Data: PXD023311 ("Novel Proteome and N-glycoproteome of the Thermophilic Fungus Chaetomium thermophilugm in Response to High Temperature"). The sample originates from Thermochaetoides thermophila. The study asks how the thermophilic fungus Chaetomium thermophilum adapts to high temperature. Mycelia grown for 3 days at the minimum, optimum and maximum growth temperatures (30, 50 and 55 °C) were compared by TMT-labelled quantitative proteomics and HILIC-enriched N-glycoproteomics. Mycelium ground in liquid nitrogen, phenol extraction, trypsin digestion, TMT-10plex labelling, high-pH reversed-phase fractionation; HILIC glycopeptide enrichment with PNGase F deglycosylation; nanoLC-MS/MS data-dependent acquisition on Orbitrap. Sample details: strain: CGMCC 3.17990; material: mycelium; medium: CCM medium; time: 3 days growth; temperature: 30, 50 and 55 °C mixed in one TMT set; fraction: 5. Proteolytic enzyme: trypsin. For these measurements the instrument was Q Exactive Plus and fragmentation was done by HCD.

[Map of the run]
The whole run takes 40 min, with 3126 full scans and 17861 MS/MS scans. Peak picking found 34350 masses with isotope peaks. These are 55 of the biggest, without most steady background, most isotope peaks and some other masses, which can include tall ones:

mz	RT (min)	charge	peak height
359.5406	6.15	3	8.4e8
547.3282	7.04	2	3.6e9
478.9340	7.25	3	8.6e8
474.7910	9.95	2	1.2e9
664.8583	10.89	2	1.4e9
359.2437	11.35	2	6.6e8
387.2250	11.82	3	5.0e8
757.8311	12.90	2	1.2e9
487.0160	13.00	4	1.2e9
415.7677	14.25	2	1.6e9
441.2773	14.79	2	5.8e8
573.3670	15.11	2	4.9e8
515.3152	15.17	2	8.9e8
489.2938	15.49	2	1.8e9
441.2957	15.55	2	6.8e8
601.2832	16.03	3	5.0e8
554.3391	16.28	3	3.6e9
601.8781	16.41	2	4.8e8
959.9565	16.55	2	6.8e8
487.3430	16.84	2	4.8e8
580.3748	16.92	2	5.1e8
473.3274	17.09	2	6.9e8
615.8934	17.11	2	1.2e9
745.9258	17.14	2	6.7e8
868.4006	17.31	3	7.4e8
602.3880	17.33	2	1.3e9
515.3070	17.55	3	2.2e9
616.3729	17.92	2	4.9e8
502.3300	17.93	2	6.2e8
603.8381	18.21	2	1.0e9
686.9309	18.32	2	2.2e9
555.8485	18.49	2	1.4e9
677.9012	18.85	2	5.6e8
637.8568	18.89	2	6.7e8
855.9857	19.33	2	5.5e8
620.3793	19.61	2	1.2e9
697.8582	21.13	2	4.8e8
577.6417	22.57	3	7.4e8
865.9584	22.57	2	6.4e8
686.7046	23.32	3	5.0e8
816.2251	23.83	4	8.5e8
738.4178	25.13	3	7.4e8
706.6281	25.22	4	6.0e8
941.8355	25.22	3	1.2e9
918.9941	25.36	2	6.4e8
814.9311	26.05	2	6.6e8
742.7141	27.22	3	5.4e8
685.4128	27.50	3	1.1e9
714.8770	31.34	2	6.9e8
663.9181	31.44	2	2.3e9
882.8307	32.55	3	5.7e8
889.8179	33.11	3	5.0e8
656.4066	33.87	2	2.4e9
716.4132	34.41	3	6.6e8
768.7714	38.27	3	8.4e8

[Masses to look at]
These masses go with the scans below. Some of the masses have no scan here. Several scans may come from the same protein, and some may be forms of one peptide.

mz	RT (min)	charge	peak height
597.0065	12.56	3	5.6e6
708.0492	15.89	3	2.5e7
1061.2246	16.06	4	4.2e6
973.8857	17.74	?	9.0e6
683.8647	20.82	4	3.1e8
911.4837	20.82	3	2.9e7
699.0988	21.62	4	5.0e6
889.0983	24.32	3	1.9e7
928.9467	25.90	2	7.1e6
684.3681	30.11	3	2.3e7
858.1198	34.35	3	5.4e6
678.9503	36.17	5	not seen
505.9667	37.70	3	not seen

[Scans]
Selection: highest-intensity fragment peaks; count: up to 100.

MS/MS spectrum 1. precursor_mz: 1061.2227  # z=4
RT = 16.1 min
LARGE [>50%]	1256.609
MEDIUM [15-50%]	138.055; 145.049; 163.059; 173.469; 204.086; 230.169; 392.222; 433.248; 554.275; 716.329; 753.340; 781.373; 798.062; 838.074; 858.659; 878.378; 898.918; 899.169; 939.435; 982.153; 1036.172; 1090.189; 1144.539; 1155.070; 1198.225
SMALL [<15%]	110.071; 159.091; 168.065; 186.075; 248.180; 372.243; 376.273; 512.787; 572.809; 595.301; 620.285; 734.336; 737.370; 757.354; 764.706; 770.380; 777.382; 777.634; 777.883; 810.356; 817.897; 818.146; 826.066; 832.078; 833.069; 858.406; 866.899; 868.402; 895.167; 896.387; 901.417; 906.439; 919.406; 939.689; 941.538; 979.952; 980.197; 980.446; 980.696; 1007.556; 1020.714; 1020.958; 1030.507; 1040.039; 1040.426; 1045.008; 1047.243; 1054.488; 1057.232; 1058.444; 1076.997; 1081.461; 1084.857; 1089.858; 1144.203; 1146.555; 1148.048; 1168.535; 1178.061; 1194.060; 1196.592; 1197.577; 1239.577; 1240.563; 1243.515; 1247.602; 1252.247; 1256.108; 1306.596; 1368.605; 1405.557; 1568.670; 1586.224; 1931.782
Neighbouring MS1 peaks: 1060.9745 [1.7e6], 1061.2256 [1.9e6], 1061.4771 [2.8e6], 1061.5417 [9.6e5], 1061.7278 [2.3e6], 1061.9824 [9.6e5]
Proposed sequence: (tmt)-AAYMDSWNAEHGGISNK(tmt), glycosylated (about 1931 Da of glycan, composition uncertain), taking the precursor as the M+2 isotope peak
Est. probability: 0.90
From: Probable alpha/beta-glucosidase agdC (CTHT_0050770, G0SD45, Chaetomium thermophilum)
Fragment annotation:
m/z 376.273: y1
m/z 941.538: y7
m/z 372.243: b2
m/z 781.373: b5
m/z 868.402: b6
m/z 1054.488: b7
m/z 1168.535: b8
m/z 1239.577: b9
m/z 1368.605: b10
m/z 753.340: b11++
m/z 810.356: b13++
m/z 866.899: b14++
m/z 901.417: b15-H2O++
m/z 138.055: HexNAc fragment
m/z 168.065: HexNAc-2H2O
m/z 186.075: HexNAc-H2O
m/z 204.086: HexNAc
m/z 770.380: Y0+++
m/z 838.074: Y1+++
m/z 1155.070: Y0++
m/z 1256.609: Y1++
m/z 110.071: Imm-H
m/z 159.091: Imm-W
m/z 230.169: cleaved tag

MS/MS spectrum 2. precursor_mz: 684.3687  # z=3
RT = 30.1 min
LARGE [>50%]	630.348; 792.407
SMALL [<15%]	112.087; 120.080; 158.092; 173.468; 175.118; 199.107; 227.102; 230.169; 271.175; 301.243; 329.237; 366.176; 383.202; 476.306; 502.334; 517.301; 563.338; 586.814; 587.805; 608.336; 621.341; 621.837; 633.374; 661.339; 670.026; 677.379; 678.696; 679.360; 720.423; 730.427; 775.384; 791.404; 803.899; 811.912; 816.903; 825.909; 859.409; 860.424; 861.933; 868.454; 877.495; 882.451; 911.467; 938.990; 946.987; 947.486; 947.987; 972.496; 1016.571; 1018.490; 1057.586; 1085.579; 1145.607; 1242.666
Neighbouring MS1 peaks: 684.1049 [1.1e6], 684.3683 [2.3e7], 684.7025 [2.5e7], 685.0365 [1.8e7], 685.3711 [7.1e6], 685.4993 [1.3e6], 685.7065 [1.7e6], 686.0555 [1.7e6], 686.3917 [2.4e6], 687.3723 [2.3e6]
Proposed sequence: (tmt)-VFSNDPERFPMTLLR
Est. probability: 0.99
From: Probable alpha/beta-glucosidase agdC (CTHT_0050770, G0SD45, Chaetomium thermophilum)
Fragment annotation:
m/z 175.118: y1
m/z 502.334: y4
m/z 633.374: y5
m/z 730.427: y6
m/z 877.495: y7
m/z 517.301: y8++
m/z 630.348: y10++
m/z 861.933: y14++
m/z 329.237: b1
m/z 476.306: b2
m/z 563.338: b3
m/z 677.379: b4
m/z 792.407: b5
m/z 587.805: b8++
m/z 661.339: b9++
m/z 775.384: b11++
m/z 825.909: b12++
m/z 882.451: b13++
m/z 938.990: b14++
m/z 158.092: y1-NH3
m/z 271.175: y2-NH3
m/z 1016.571: y8-NH3
m/z 1145.607: y9-NH3
m/z 1242.666: y10-NH3
m/z 621.341: y10-H2O++
m/z 621.837: y10-NH3++
m/z 816.903: b12-H2O++
m/z 301.243: a1
m/z 678.696: precursor-NH3+++
m/z 199.107: int. PE-CO
m/z 227.102: int. PE
m/z 383.202: int. PER
m/z 112.087: Imm-R-NH3
m/z 120.080: Imm-F
m/z 230.169: cleaved tag

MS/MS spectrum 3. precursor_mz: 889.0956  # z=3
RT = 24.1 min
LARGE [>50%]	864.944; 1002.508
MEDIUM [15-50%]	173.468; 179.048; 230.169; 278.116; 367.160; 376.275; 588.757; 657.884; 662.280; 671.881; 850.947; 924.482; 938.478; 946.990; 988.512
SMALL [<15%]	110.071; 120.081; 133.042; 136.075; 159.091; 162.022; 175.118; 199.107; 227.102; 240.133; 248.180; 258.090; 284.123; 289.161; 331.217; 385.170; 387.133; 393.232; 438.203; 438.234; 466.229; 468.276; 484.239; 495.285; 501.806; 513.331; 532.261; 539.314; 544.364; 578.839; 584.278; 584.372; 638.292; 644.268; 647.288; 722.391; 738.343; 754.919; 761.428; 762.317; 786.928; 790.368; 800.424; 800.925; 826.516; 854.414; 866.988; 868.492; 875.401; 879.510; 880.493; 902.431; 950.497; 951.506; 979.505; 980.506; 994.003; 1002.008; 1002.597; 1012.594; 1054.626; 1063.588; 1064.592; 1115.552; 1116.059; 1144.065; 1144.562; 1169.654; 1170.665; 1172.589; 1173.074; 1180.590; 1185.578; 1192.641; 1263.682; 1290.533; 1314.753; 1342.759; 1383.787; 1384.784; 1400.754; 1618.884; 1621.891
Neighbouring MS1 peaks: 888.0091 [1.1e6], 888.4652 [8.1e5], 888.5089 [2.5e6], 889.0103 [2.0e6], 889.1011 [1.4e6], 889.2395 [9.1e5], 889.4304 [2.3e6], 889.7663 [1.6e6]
Proposed sequence: (tmt)-THAPRPLPGWPC(cam)EFQPEGTVC(cam)
Est. probability: 0.99
From: Probable alpha/beta-glucosidase agdC (CTHT_0050770, G0SD45, Chaetomium thermophilum)
Fragment annotation:
m/z 179.048: y1
m/z 278.116: y2
m/z 662.280: y6
m/z 331.217: b1
m/z 468.276: b2
m/z 539.314: b3
m/z 1002.597: b7
m/z 501.806: b7++
m/z 578.839: b9++
m/z 1342.759: b10
m/z 671.881: b10++
m/z 800.424: b12++
m/z 864.944: b13++
m/z 938.478: b14++
m/z 1002.508: b15++
m/z 1115.552: b17++
m/z 1144.065: b18++
m/z 644.268: y6-H2O
m/z 994.003: b15-NH3++
m/z 1185.578: b19-H2O++
m/z 1314.753: a10
m/z 199.107: int. PE-CO
m/z 227.102: int. PE
m/z 258.090: int. PC(cam)
m/z 284.123: int. PEG
m/z 385.170: int. PEGT
m/z 387.133: int. PC(cam)E
m/z 484.239: int. PEGTV
m/z 110.071: Imm-H
m/z 120.081: Imm-F
m/z 133.042: Imm-C(cam)
m/z 159.091: Imm-W
m/z 230.169: cleaved tag
m/z 800.925: b12++ isotope
m/z 1116.059: b17++ isotope
m/z 1144.562: b18++ isotope

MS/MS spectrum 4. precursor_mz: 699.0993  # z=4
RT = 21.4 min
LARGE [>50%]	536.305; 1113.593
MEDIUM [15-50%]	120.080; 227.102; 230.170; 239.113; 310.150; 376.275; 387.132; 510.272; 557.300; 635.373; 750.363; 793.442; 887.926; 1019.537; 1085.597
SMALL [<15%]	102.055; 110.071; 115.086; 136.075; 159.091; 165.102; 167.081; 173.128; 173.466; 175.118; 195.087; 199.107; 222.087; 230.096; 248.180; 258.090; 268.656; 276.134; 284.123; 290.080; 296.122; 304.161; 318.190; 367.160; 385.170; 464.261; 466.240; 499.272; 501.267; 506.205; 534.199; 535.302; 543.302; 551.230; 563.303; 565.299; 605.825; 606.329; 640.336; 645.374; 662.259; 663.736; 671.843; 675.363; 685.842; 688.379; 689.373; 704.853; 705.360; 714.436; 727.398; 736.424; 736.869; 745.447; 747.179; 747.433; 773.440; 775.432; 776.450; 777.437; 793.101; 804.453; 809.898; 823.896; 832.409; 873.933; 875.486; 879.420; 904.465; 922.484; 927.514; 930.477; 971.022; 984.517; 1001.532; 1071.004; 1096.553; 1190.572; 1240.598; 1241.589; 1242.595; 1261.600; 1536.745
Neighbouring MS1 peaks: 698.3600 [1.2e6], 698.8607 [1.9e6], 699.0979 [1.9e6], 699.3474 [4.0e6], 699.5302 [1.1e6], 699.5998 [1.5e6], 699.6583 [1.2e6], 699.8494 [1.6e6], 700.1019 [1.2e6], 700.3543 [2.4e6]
Proposed sequence: THAPRPLPGWPC(cam)EFQPEGTVC(cam)K(tmt)
Est. probability: 0.99
From: Probable alpha/beta-glucosidase agdC (CTHT_0050770, G0SD45, Chaetomium thermophilum)
Fragment annotation:
m/z 376.275: y1
m/z 536.305: y2
m/z 268.656: y2++
m/z 635.373: y3
m/z 318.190: y3++
m/z 736.424: y4
m/z 793.442: y5
m/z 922.484: y6
m/z 1019.537: y7
m/z 510.272: y7++
m/z 239.113: b2
m/z 310.150: b3
m/z 563.303: b5
m/z 773.440: b7
m/z 927.514: b9
m/z 464.261: b9++
m/z 1113.593: b10
m/z 557.300: b10++
m/z 605.825: b11++
m/z 685.842: b12++
m/z 750.363: b13++
m/z 823.896: b14++
m/z 887.926: b15++
m/z 775.432: y5-H2O
m/z 904.465: y6-H2O
m/z 1001.532: y7-H2O
m/z 501.267: y7-H2O++
m/z 565.299: y8-H2O++
m/z 879.420: b15-NH3++
m/z 1071.004: b19-H2O++
m/z 745.447: a7
m/z 1085.597: a10
m/z 199.107: int. PE-CO
m/z 227.102: int. PE
m/z 230.096: int. PC(cam)-CO
m/z 258.090: int. PC(cam)
m/z 276.134: int. FQ
m/z 284.123: int. PEG
m/z 290.080: int. C(cam)E
m/z 385.170: int. PEGT
m/z 387.132: int. PC(cam)E
m/z 534.199: int. PC(cam)EF
m/z 662.259: int. PC(cam)EFQ
m/z 102.055: Imm-E
m/z 110.071: Imm-H
m/z 120.080: Imm-F
m/z 159.091: Imm-W
m/z 230.170: cleaved tag
m/z 606.329: b11++ isotope

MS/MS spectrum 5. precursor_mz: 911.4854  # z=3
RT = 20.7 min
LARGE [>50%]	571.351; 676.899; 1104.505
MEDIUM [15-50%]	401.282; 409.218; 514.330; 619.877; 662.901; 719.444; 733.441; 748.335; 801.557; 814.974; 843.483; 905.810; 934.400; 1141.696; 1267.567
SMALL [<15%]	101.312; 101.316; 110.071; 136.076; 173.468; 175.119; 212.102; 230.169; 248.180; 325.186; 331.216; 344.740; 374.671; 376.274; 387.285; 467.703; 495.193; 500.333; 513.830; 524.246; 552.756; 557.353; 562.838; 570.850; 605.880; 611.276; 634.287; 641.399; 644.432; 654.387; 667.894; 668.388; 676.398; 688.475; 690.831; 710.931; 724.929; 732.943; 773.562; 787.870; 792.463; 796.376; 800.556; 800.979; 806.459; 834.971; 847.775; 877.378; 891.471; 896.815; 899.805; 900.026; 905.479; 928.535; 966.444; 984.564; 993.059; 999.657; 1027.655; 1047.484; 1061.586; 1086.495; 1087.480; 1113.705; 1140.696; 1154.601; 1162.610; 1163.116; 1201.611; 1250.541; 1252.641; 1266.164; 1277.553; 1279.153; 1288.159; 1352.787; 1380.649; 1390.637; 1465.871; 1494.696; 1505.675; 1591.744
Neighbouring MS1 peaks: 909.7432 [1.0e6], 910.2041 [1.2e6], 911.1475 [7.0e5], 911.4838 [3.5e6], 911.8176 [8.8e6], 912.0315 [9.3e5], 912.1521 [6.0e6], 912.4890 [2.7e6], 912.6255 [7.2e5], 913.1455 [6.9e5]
Proposed sequence: (tmt)-TK(tmt)LPENPNLYGLGEHSDSFR
Est. probability: 0.99
From: Probable alpha/beta-glucosidase agdC (CTHT_0050770, G0SD45, Chaetomium thermophilum)
Fragment annotation:
m/z 175.119: y1
m/z 409.218: y3
m/z 524.246: y4
m/z 611.276: y5
m/z 748.335: y6
m/z 374.671: y6++
m/z 877.378: y7
m/z 934.400: y8
m/z 467.703: y8++
m/z 1047.484: y9
m/z 1104.505: y10
m/z 552.756: y10++
m/z 1267.567: y11
m/z 634.287: y11++
m/z 1380.649: y12
m/z 690.831: y12++
m/z 1494.696: y13
m/z 1591.744: y14
m/z 796.376: y14++
m/z 966.444: y17++
m/z 1201.611: y19++
m/z 331.216: b1
m/z 688.475: b2
m/z 344.740: b2++
m/z 801.557: b3
m/z 401.282: b3++
m/z 1027.655: b5
m/z 514.330: b5++
m/z 1141.696: b6
m/z 571.351: b6++
m/z 619.877: b7++
m/z 1352.787: b8
m/z 676.899: b8++
m/z 1465.871: b9
m/z 733.441: b9++
m/z 814.974: b10++
m/z 843.483: b11++
m/z 900.026: b12++
m/z 928.535: b13++
m/z 993.059: b14++
m/z 1061.586: b15++
m/z 1162.610: b17++
m/z 1086.495: y10-H2O
m/z 1087.480: y10-NH3
m/z 1250.541: y11-NH3
m/z 787.870: y14-NH3++
m/z 562.838: b6-NH3++
m/z 667.894: b8-H2O++
m/z 668.388: b8-NH3++
m/z 724.929: b9-NH3++
m/z 806.459: b10-NH3++
m/z 834.971: b11-NH3++
m/z 773.562: a3
m/z 999.657: a5
m/z 1113.705: a6
m/z 905.479: precursor-H2O+++
m/z 905.810: precursor-NH3+++
m/z 212.102: int. NP
m/z 325.186: int. PNL
m/z 110.071: Imm-H
m/z 136.076: Imm-Y
m/z 230.169: cleaved tag
m/z 1163.116: b17++ isotope

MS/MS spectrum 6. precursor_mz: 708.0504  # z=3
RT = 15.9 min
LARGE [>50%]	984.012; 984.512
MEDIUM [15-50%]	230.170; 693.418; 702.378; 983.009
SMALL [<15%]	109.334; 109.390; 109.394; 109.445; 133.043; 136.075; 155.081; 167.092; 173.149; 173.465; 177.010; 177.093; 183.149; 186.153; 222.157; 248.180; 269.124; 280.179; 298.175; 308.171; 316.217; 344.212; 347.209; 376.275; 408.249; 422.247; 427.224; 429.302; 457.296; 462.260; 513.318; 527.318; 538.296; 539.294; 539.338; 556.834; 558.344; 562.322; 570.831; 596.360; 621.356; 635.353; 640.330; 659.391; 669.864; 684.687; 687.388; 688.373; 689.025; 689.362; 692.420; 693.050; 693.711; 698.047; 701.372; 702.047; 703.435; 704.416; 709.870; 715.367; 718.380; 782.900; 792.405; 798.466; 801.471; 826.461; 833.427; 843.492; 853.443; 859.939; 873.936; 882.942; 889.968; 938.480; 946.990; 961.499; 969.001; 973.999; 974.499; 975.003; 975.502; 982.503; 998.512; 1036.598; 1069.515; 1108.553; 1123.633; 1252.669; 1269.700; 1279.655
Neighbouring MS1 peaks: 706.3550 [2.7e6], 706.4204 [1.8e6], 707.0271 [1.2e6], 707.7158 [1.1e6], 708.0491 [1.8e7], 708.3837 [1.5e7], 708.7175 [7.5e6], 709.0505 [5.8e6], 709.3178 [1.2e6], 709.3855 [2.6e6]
Proposed sequence: (tmt)-NITERPLSEC(cam)PGYK(tmt)
Est. probability: 0.99
From: Probable alpha/beta-glucosidase agdC (CTHT_0050770, G0SD45, Chaetomium thermophilum)
Fragment annotation:
m/z 376.275: y1
m/z 539.338: y2
m/z 596.360: y3
m/z 693.418: y4
m/z 347.209: y4++
m/z 853.443: y5
m/z 427.224: y5++
m/z 1069.515: y7
m/z 1279.655: y9
m/z 640.330: y9++
m/z 718.380: y10++
m/z 782.900: y11++
m/z 833.427: y12++
m/z 889.968: y13++
m/z 344.212: b1
m/z 457.296: b2
m/z 558.344: b3
m/z 687.388: b4
m/z 843.492: b5
m/z 422.247: b5++
m/z 527.318: b7++
m/z 570.831: b8++
m/z 1269.700: b9
m/z 635.353: b9++
m/z 715.367: b10++
m/z 792.405: b12++
m/z 873.936: b13++
m/z 709.870: y10-NH3++
m/z 826.461: b5-NH3
m/z 462.260: b6-NH3++
m/z 1036.598: b7-NH3
m/z 1123.633: b8-NH3
m/z 562.322: b8-NH3++
m/z 1252.669: b9-NH3
m/z 316.217: a1
m/z 429.302: a2
m/z 659.391: a4
m/z 702.047: precursor-H2O+++
m/z 702.378: precursor-NH3+++
m/z 155.081: int. PG
m/z 298.175: int. PLS
m/z 133.043: Imm-C(cam)
m/z 136.075: Imm-Y
m/z 230.170: cleaved tag

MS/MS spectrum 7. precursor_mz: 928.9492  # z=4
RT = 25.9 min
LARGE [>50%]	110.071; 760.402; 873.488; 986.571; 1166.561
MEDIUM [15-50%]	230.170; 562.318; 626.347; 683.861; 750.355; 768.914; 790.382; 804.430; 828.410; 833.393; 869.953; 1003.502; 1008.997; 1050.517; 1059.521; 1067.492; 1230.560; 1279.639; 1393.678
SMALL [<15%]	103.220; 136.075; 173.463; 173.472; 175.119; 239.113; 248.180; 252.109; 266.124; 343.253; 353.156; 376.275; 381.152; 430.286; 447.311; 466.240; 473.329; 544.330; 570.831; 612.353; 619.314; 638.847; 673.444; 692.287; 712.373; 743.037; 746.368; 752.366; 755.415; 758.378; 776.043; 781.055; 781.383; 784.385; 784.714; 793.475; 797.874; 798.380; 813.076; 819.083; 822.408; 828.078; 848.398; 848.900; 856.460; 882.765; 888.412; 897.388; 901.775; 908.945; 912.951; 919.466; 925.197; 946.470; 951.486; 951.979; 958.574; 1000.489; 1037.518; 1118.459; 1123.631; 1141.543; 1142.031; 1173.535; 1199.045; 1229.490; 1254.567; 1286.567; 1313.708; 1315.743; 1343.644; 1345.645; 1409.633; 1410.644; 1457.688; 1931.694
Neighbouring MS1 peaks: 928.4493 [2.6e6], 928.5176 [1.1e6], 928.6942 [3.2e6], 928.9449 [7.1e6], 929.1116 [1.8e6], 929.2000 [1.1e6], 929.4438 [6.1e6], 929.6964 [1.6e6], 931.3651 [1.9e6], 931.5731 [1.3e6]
Proposed sequence: (tmt)-TVNTDLIHQN(deam)GLAMYDTHNIYGLM(ox)MSQQTR as its M+1 isotope
Est. probability: 0.90
From: Probable alpha/beta-glucosidase agdC (CTHT_0050770, G0SD45, Chaetomium thermophilum)
Fragment annotation:
m/z 175.119: y1
m/z 619.314: y5
m/z 750.355: y6
m/z 897.388: y7
m/z 1067.492: y9
m/z 1230.560: y10
m/z 1343.644: y11
m/z 1457.688: y12
m/z 797.874: y13++
m/z 848.398: y14++
m/z 1173.535: y20++
m/z 430.286: b2
m/z 544.330: b3
m/z 760.402: b5
m/z 873.488: b6
m/z 986.571: b7
m/z 1123.631: b8
m/z 562.318: b8++
m/z 626.347: b9++
m/z 683.861: b10++
m/z 712.373: b11++
m/z 768.914: b12++
m/z 804.430: b13++
m/z 869.953: b14++
m/z 951.486: b15++
m/z 1008.997: b16++
m/z 1059.521: b17++
m/z 752.366: b18+++
m/z 790.382: b19+++
m/z 828.078: b20+++
m/z 833.393: y7-CH4SO
m/z 946.470: y8-CH4SO
m/z 1003.502: y9-CH4SO
m/z 1166.561: y10-CH4SO
m/z 1279.639: y11-CH4SO
m/z 1393.678: y12-CH4SO
m/z 1141.543: y20-CH4SO++
m/z 1286.567: y22-NH3++
m/z 856.460: b6-NH3
m/z 1000.489: b16-NH3++
m/z 1050.517: b17-H2O++
m/z 958.574: a7
m/z 239.113: int. TH
m/z 252.109: int. HN
m/z 266.124: int. HQ
m/z 353.156: int. THN
m/z 381.152: int. HQN(deam)
m/z 466.240: int. THNI
m/z 110.071: Imm-H
m/z 136.075: Imm-Y
m/z 230.170: cleaved tag
m/z 798.380: y13++ isotope
m/z 828.410: b20+++ isotope
m/z 848.900: y14++ isotope
m/z 951.979: b15++ isotope

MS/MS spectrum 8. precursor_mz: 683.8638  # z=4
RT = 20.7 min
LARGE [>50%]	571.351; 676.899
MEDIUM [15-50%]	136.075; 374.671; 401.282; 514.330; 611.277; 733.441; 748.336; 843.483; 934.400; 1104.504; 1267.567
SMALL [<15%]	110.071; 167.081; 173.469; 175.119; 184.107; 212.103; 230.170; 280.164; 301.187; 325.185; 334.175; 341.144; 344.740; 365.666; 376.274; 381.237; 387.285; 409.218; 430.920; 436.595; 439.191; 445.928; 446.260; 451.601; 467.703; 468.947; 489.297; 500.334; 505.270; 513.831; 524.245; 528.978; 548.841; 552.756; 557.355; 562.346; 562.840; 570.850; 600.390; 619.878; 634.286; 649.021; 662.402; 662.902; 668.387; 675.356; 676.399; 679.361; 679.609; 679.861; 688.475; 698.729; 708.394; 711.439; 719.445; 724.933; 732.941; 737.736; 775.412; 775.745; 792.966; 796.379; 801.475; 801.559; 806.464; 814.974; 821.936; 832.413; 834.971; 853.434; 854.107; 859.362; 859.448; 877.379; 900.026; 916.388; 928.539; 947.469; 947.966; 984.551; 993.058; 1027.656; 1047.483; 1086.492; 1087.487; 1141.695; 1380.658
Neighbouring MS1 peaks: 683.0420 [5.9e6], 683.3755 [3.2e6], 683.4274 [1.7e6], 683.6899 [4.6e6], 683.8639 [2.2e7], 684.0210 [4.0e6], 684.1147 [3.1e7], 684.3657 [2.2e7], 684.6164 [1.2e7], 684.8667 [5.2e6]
Same neutral mass as scan 5, at another charge and at about the same time. Shared peaks include that scan's y8++, y9, y10, y10++, y11, y11++, y12 and y14++.
Proposed sequence: (tmt)-TK(tmt)LPENPNLYGLGEHSDSFR
Est. probability: 0.99
From: Probable alpha/beta-glucosidase agdC (CTHT_0050770, G0SD45, Chaetomium thermophilum)
Fragment annotation:
m/z 175.119: y1
m/z 409.218: y3
m/z 524.245: y4
m/z 611.277: y5
m/z 748.336: y6
m/z 374.671: y6++
m/z 877.379: y7
m/z 439.191: y7++
m/z 934.400: y8
m/z 467.703: y8++
m/z 1047.483: y9
m/z 1104.504: y10
m/z 552.756: y10++
m/z 1267.567: y11
m/z 634.286: y11++
m/z 1380.658: y12
m/z 796.379: y14++
m/z 688.475: b2
m/z 344.740: b2++
m/z 801.559: b3
m/z 401.282: b3++
m/z 1027.656: b5
m/z 514.330: b5++
m/z 1141.695: b6
m/z 571.351: b6++
m/z 619.878: b7++
m/z 676.899: b8++
m/z 733.441: b9++
m/z 814.974: b10++
m/z 843.483: b11++
m/z 900.026: b12++
m/z 928.539: b13++
m/z 993.058: b14++
m/z 775.412: b17+++
m/z 365.666: y6-H2O++
m/z 859.362: y7-H2O
m/z 916.388: y8-H2O
m/z 1086.492: y10-H2O
m/z 1087.487: y10-NH3
m/z 562.346: b6-H2O++
m/z 562.840: b6-NH3++
m/z 668.387: b8-NH3++
m/z 724.933: b9-NH3++
m/z 806.464: b10-NH3++
m/z 834.971: b11-NH3++
m/z 984.551: b14-NH3++
m/z 679.361: precursor-H2O++++
m/z 679.609: precursor-NH3++++
m/z 184.107: int. NP-CO
m/z 212.103: int. NP
m/z 325.185: int. PNL
m/z 334.175: int. LYG
m/z 341.144: int. PEN
m/z 110.071: Imm-H
m/z 136.075: Imm-Y
m/z 230.170: cleaved tag
m/z 679.861: precursor-NH3++++ isotope
m/z 775.745: b17+++ isotope

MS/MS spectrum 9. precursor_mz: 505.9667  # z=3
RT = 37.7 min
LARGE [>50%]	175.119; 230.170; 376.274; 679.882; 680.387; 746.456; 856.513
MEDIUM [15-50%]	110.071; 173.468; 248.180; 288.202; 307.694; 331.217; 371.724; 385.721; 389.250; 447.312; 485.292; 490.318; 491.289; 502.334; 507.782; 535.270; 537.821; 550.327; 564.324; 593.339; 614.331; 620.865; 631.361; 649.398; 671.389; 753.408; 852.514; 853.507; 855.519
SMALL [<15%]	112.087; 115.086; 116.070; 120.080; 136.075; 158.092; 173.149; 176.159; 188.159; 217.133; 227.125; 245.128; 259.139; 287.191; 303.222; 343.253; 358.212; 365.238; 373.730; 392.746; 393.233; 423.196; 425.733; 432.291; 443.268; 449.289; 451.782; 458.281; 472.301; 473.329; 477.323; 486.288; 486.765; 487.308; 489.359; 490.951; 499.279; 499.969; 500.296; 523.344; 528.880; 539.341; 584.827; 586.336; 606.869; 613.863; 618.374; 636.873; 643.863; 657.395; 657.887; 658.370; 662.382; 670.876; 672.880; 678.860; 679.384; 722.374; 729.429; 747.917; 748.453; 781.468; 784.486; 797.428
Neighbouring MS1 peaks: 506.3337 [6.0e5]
Proposed sequence: (tmt)-TPGERPFIITR
Est. probability: 0.99
From: Probable alpha/beta-glucosidase agdC (CTHT_0050770, G0SD45, Chaetomium thermophilum)
Fragment annotation:
m/z 175.119: y1
m/z 389.250: y3
m/z 502.334: y4
m/z 649.398: y5
m/z 746.456: y6
m/z 373.730: y6++
m/z 451.782: y7++
m/z 593.339: y10++
m/z 331.217: b1
m/z 485.292: b3
m/z 614.331: b4
m/z 385.721: b5++
m/z 507.782: b7++
m/z 564.324: b8++
m/z 620.865: b9++
m/z 671.389: b10++
m/z 158.092: y1-NH3
m/z 259.139: y2-NH3
m/z 729.429: y6-NH3
m/z 443.268: y7-NH3++
m/z 584.827: y10-NH3++
m/z 753.408: b5-NH3
m/z 425.733: b6-NH3++
m/z 662.382: b10-H2O++
m/z 303.222: a1
m/z 586.336: a4
m/z 358.212: int. PFI
m/z 112.087: Imm-R-NH3
m/z 120.080: Imm-F
m/z 230.170: cleaved tag

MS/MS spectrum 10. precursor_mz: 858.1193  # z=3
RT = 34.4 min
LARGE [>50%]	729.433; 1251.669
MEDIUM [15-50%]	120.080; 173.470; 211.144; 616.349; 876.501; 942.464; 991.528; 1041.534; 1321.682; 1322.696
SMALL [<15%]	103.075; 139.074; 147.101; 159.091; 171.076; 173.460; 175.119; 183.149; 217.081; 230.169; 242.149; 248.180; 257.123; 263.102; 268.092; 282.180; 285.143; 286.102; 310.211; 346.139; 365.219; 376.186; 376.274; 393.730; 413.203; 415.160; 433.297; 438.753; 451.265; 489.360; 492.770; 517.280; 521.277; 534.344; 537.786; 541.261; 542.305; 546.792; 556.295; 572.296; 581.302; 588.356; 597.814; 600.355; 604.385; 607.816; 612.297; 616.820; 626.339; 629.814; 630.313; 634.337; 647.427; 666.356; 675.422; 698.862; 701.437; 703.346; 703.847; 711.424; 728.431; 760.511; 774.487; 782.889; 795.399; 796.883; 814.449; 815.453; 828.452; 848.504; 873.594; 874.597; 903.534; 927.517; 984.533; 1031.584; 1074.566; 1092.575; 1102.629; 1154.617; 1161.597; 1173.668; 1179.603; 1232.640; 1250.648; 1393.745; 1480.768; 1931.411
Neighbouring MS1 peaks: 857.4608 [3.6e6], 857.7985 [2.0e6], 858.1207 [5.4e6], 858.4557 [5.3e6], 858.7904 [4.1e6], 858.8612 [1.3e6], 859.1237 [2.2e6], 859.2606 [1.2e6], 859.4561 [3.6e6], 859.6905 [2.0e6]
Proposed sequence: (tmt)-TGEVLFDTSAAPLVFQ(deam)SQYLR
Est. probability: 0.98
From: Probable alpha/beta-glucosidase agdC (CTHT_0050770, G0SD45, Chaetomium thermophilum)
Fragment annotation:
m/z 175.119: y1
m/z 451.265: y3
m/z 666.356: y5
m/z 795.399: y6
m/z 942.464: y7
m/z 1041.534: y8
m/z 1154.617: y9
m/z 1251.669: y10
m/z 626.339: y10++
m/z 1322.696: y11
m/z 1393.745: y12
m/z 1480.768: y13
m/z 517.280: b3
m/z 616.349: b4
m/z 729.433: b5
m/z 876.501: b6
m/z 991.528: b7
m/z 1092.575: b8
m/z 1179.603: b9
m/z 1250.648: b10
m/z 1321.682: b11
m/z 711.424: b5-H2O
m/z 1074.566: b8-H2O
m/z 1161.597: b9-H2O
m/z 1232.640: b10-H2O
m/z 588.356: a4
m/z 701.437: a5
m/z 848.504: a6
m/z 183.149: int. PL-CO
m/z 211.144: int. PL
m/z 217.081: int. DT
m/z 263.102: int. FD
m/z 282.180: int. APL
m/z 310.211: int. PLV
m/z 376.186: int. LFD
m/z 120.080: Imm-F
m/z 230.169: cleaved tag

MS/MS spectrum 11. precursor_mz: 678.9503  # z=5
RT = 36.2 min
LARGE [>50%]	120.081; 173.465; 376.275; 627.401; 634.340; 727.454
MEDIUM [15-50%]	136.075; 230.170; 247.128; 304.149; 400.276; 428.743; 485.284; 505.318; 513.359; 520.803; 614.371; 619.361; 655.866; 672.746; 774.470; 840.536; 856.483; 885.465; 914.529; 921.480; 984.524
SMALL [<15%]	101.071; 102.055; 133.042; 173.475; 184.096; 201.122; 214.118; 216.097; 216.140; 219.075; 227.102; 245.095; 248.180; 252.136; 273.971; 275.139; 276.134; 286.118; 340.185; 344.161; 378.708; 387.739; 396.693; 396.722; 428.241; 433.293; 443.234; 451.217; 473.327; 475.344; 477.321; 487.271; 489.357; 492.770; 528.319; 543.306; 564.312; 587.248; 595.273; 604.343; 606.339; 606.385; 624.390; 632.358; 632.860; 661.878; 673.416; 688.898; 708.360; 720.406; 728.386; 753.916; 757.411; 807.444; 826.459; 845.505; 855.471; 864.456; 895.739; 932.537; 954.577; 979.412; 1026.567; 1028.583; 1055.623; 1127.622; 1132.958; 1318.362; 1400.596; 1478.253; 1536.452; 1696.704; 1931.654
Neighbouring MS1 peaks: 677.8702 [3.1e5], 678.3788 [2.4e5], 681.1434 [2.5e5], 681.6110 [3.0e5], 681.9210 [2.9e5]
Proposed sequence: (tmt)-GILNFASIFQVPM(ox)VGADVC(cam)GFGGSTNEK(tmt) as its M+1 isotope
Est. probability: 0.90
From: Probable alpha/beta-glucosidase agdC (CTHT_0050770, G0SD45, Chaetomium thermophilum)
Fragment annotation:
m/z 376.275: y1
m/z 505.318: y2
m/z 619.361: y3
m/z 720.406: y4
m/z 807.444: y5
m/z 864.456: y6
m/z 921.480: y7
m/z 400.276: b2
m/z 513.359: b3
m/z 627.401: b4
m/z 774.470: b5
m/z 845.505: b6
m/z 932.537: b7
m/z 914.529: b7-H2O
m/z 344.161: int. VPM(ox)
m/z 443.234: int. VPM(ox)V
m/z 587.248: int. PM(ox)VGAD
m/z 101.071: Imm-Q
m/z 102.055: Imm-E
m/z 120.081: Imm-F
m/z 133.042: Imm-C(cam)
m/z 230.170: cleaved tag

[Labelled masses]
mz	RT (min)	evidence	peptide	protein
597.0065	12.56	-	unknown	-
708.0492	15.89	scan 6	(tmt)-NITERPLSEC(cam)PGYK(tmt)	Probable alpha/beta-glucosidase agdC (G0SD45)
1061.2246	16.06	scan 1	(tmt)-AAYMDSWNAEHGGISNK(tmt) plus an N-glycan near 1931 Da; its composition is open, taking the precursor as the M+2 isotope peak	Probable alpha/beta-glucosidase agdC (G0SD45)
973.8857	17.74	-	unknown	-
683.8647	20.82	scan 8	(tmt)-TK(tmt)LPENPNLYGLGEHSDSFR	Probable alpha/beta-glucosidase agdC (G0SD45)
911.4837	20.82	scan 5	(tmt)-TK(tmt)LPENPNLYGLGEHSDSFR	Probable alpha/beta-glucosidase agdC (G0SD45)
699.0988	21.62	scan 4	THAPRPLPGWPC(cam)EFQPEGTVC(cam)K(tmt)	Probable alpha/beta-glucosidase agdC (G0SD45)
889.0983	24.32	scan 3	(tmt)-THAPRPLPGWPC(cam)EFQPEGTVC(cam)	Probable alpha/beta-glucosidase agdC (G0SD45)
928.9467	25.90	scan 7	(tmt)-TVNTDLIHQN(deam)GLAMYDTHNIYGLM(ox)MSQQTR as its M+1 isotope	Probable alpha/beta-glucosidase agdC (G0SD45)
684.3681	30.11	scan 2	(tmt)-VFSNDPERFPMTLLR	Probable alpha/beta-glucosidase agdC (G0SD45)
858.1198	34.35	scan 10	(tmt)-TGEVLFDTSAAPLVFQ(deam)SQYLR	Probable alpha/beta-glucosidase agdC (G0SD45)
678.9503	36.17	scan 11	(tmt)-GILNFASIFQVPM(ox)VGADVC(cam)GFGGSTNEK(tmt) as its M+1 isotope	Probable alpha/beta-glucosidase agdC (G0SD45)
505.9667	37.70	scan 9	(tmt)-TPGERPFIITR	Probable alpha/beta-glucosidase agdC (G0SD45)

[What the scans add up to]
- Scans 1, 2, 3, 4, 5, 6, 7, 8, 9, 10 and 11: 10 peptides of Probable alpha/beta-glucosidase agdC (CTHT_0050770, G0SD45, Chaetomium thermophilum). These scans cover residues 31-44, 140-160, 163-182, 330-344, 468-489, 541-587, 594-604 and 634-661 of its 926 residues.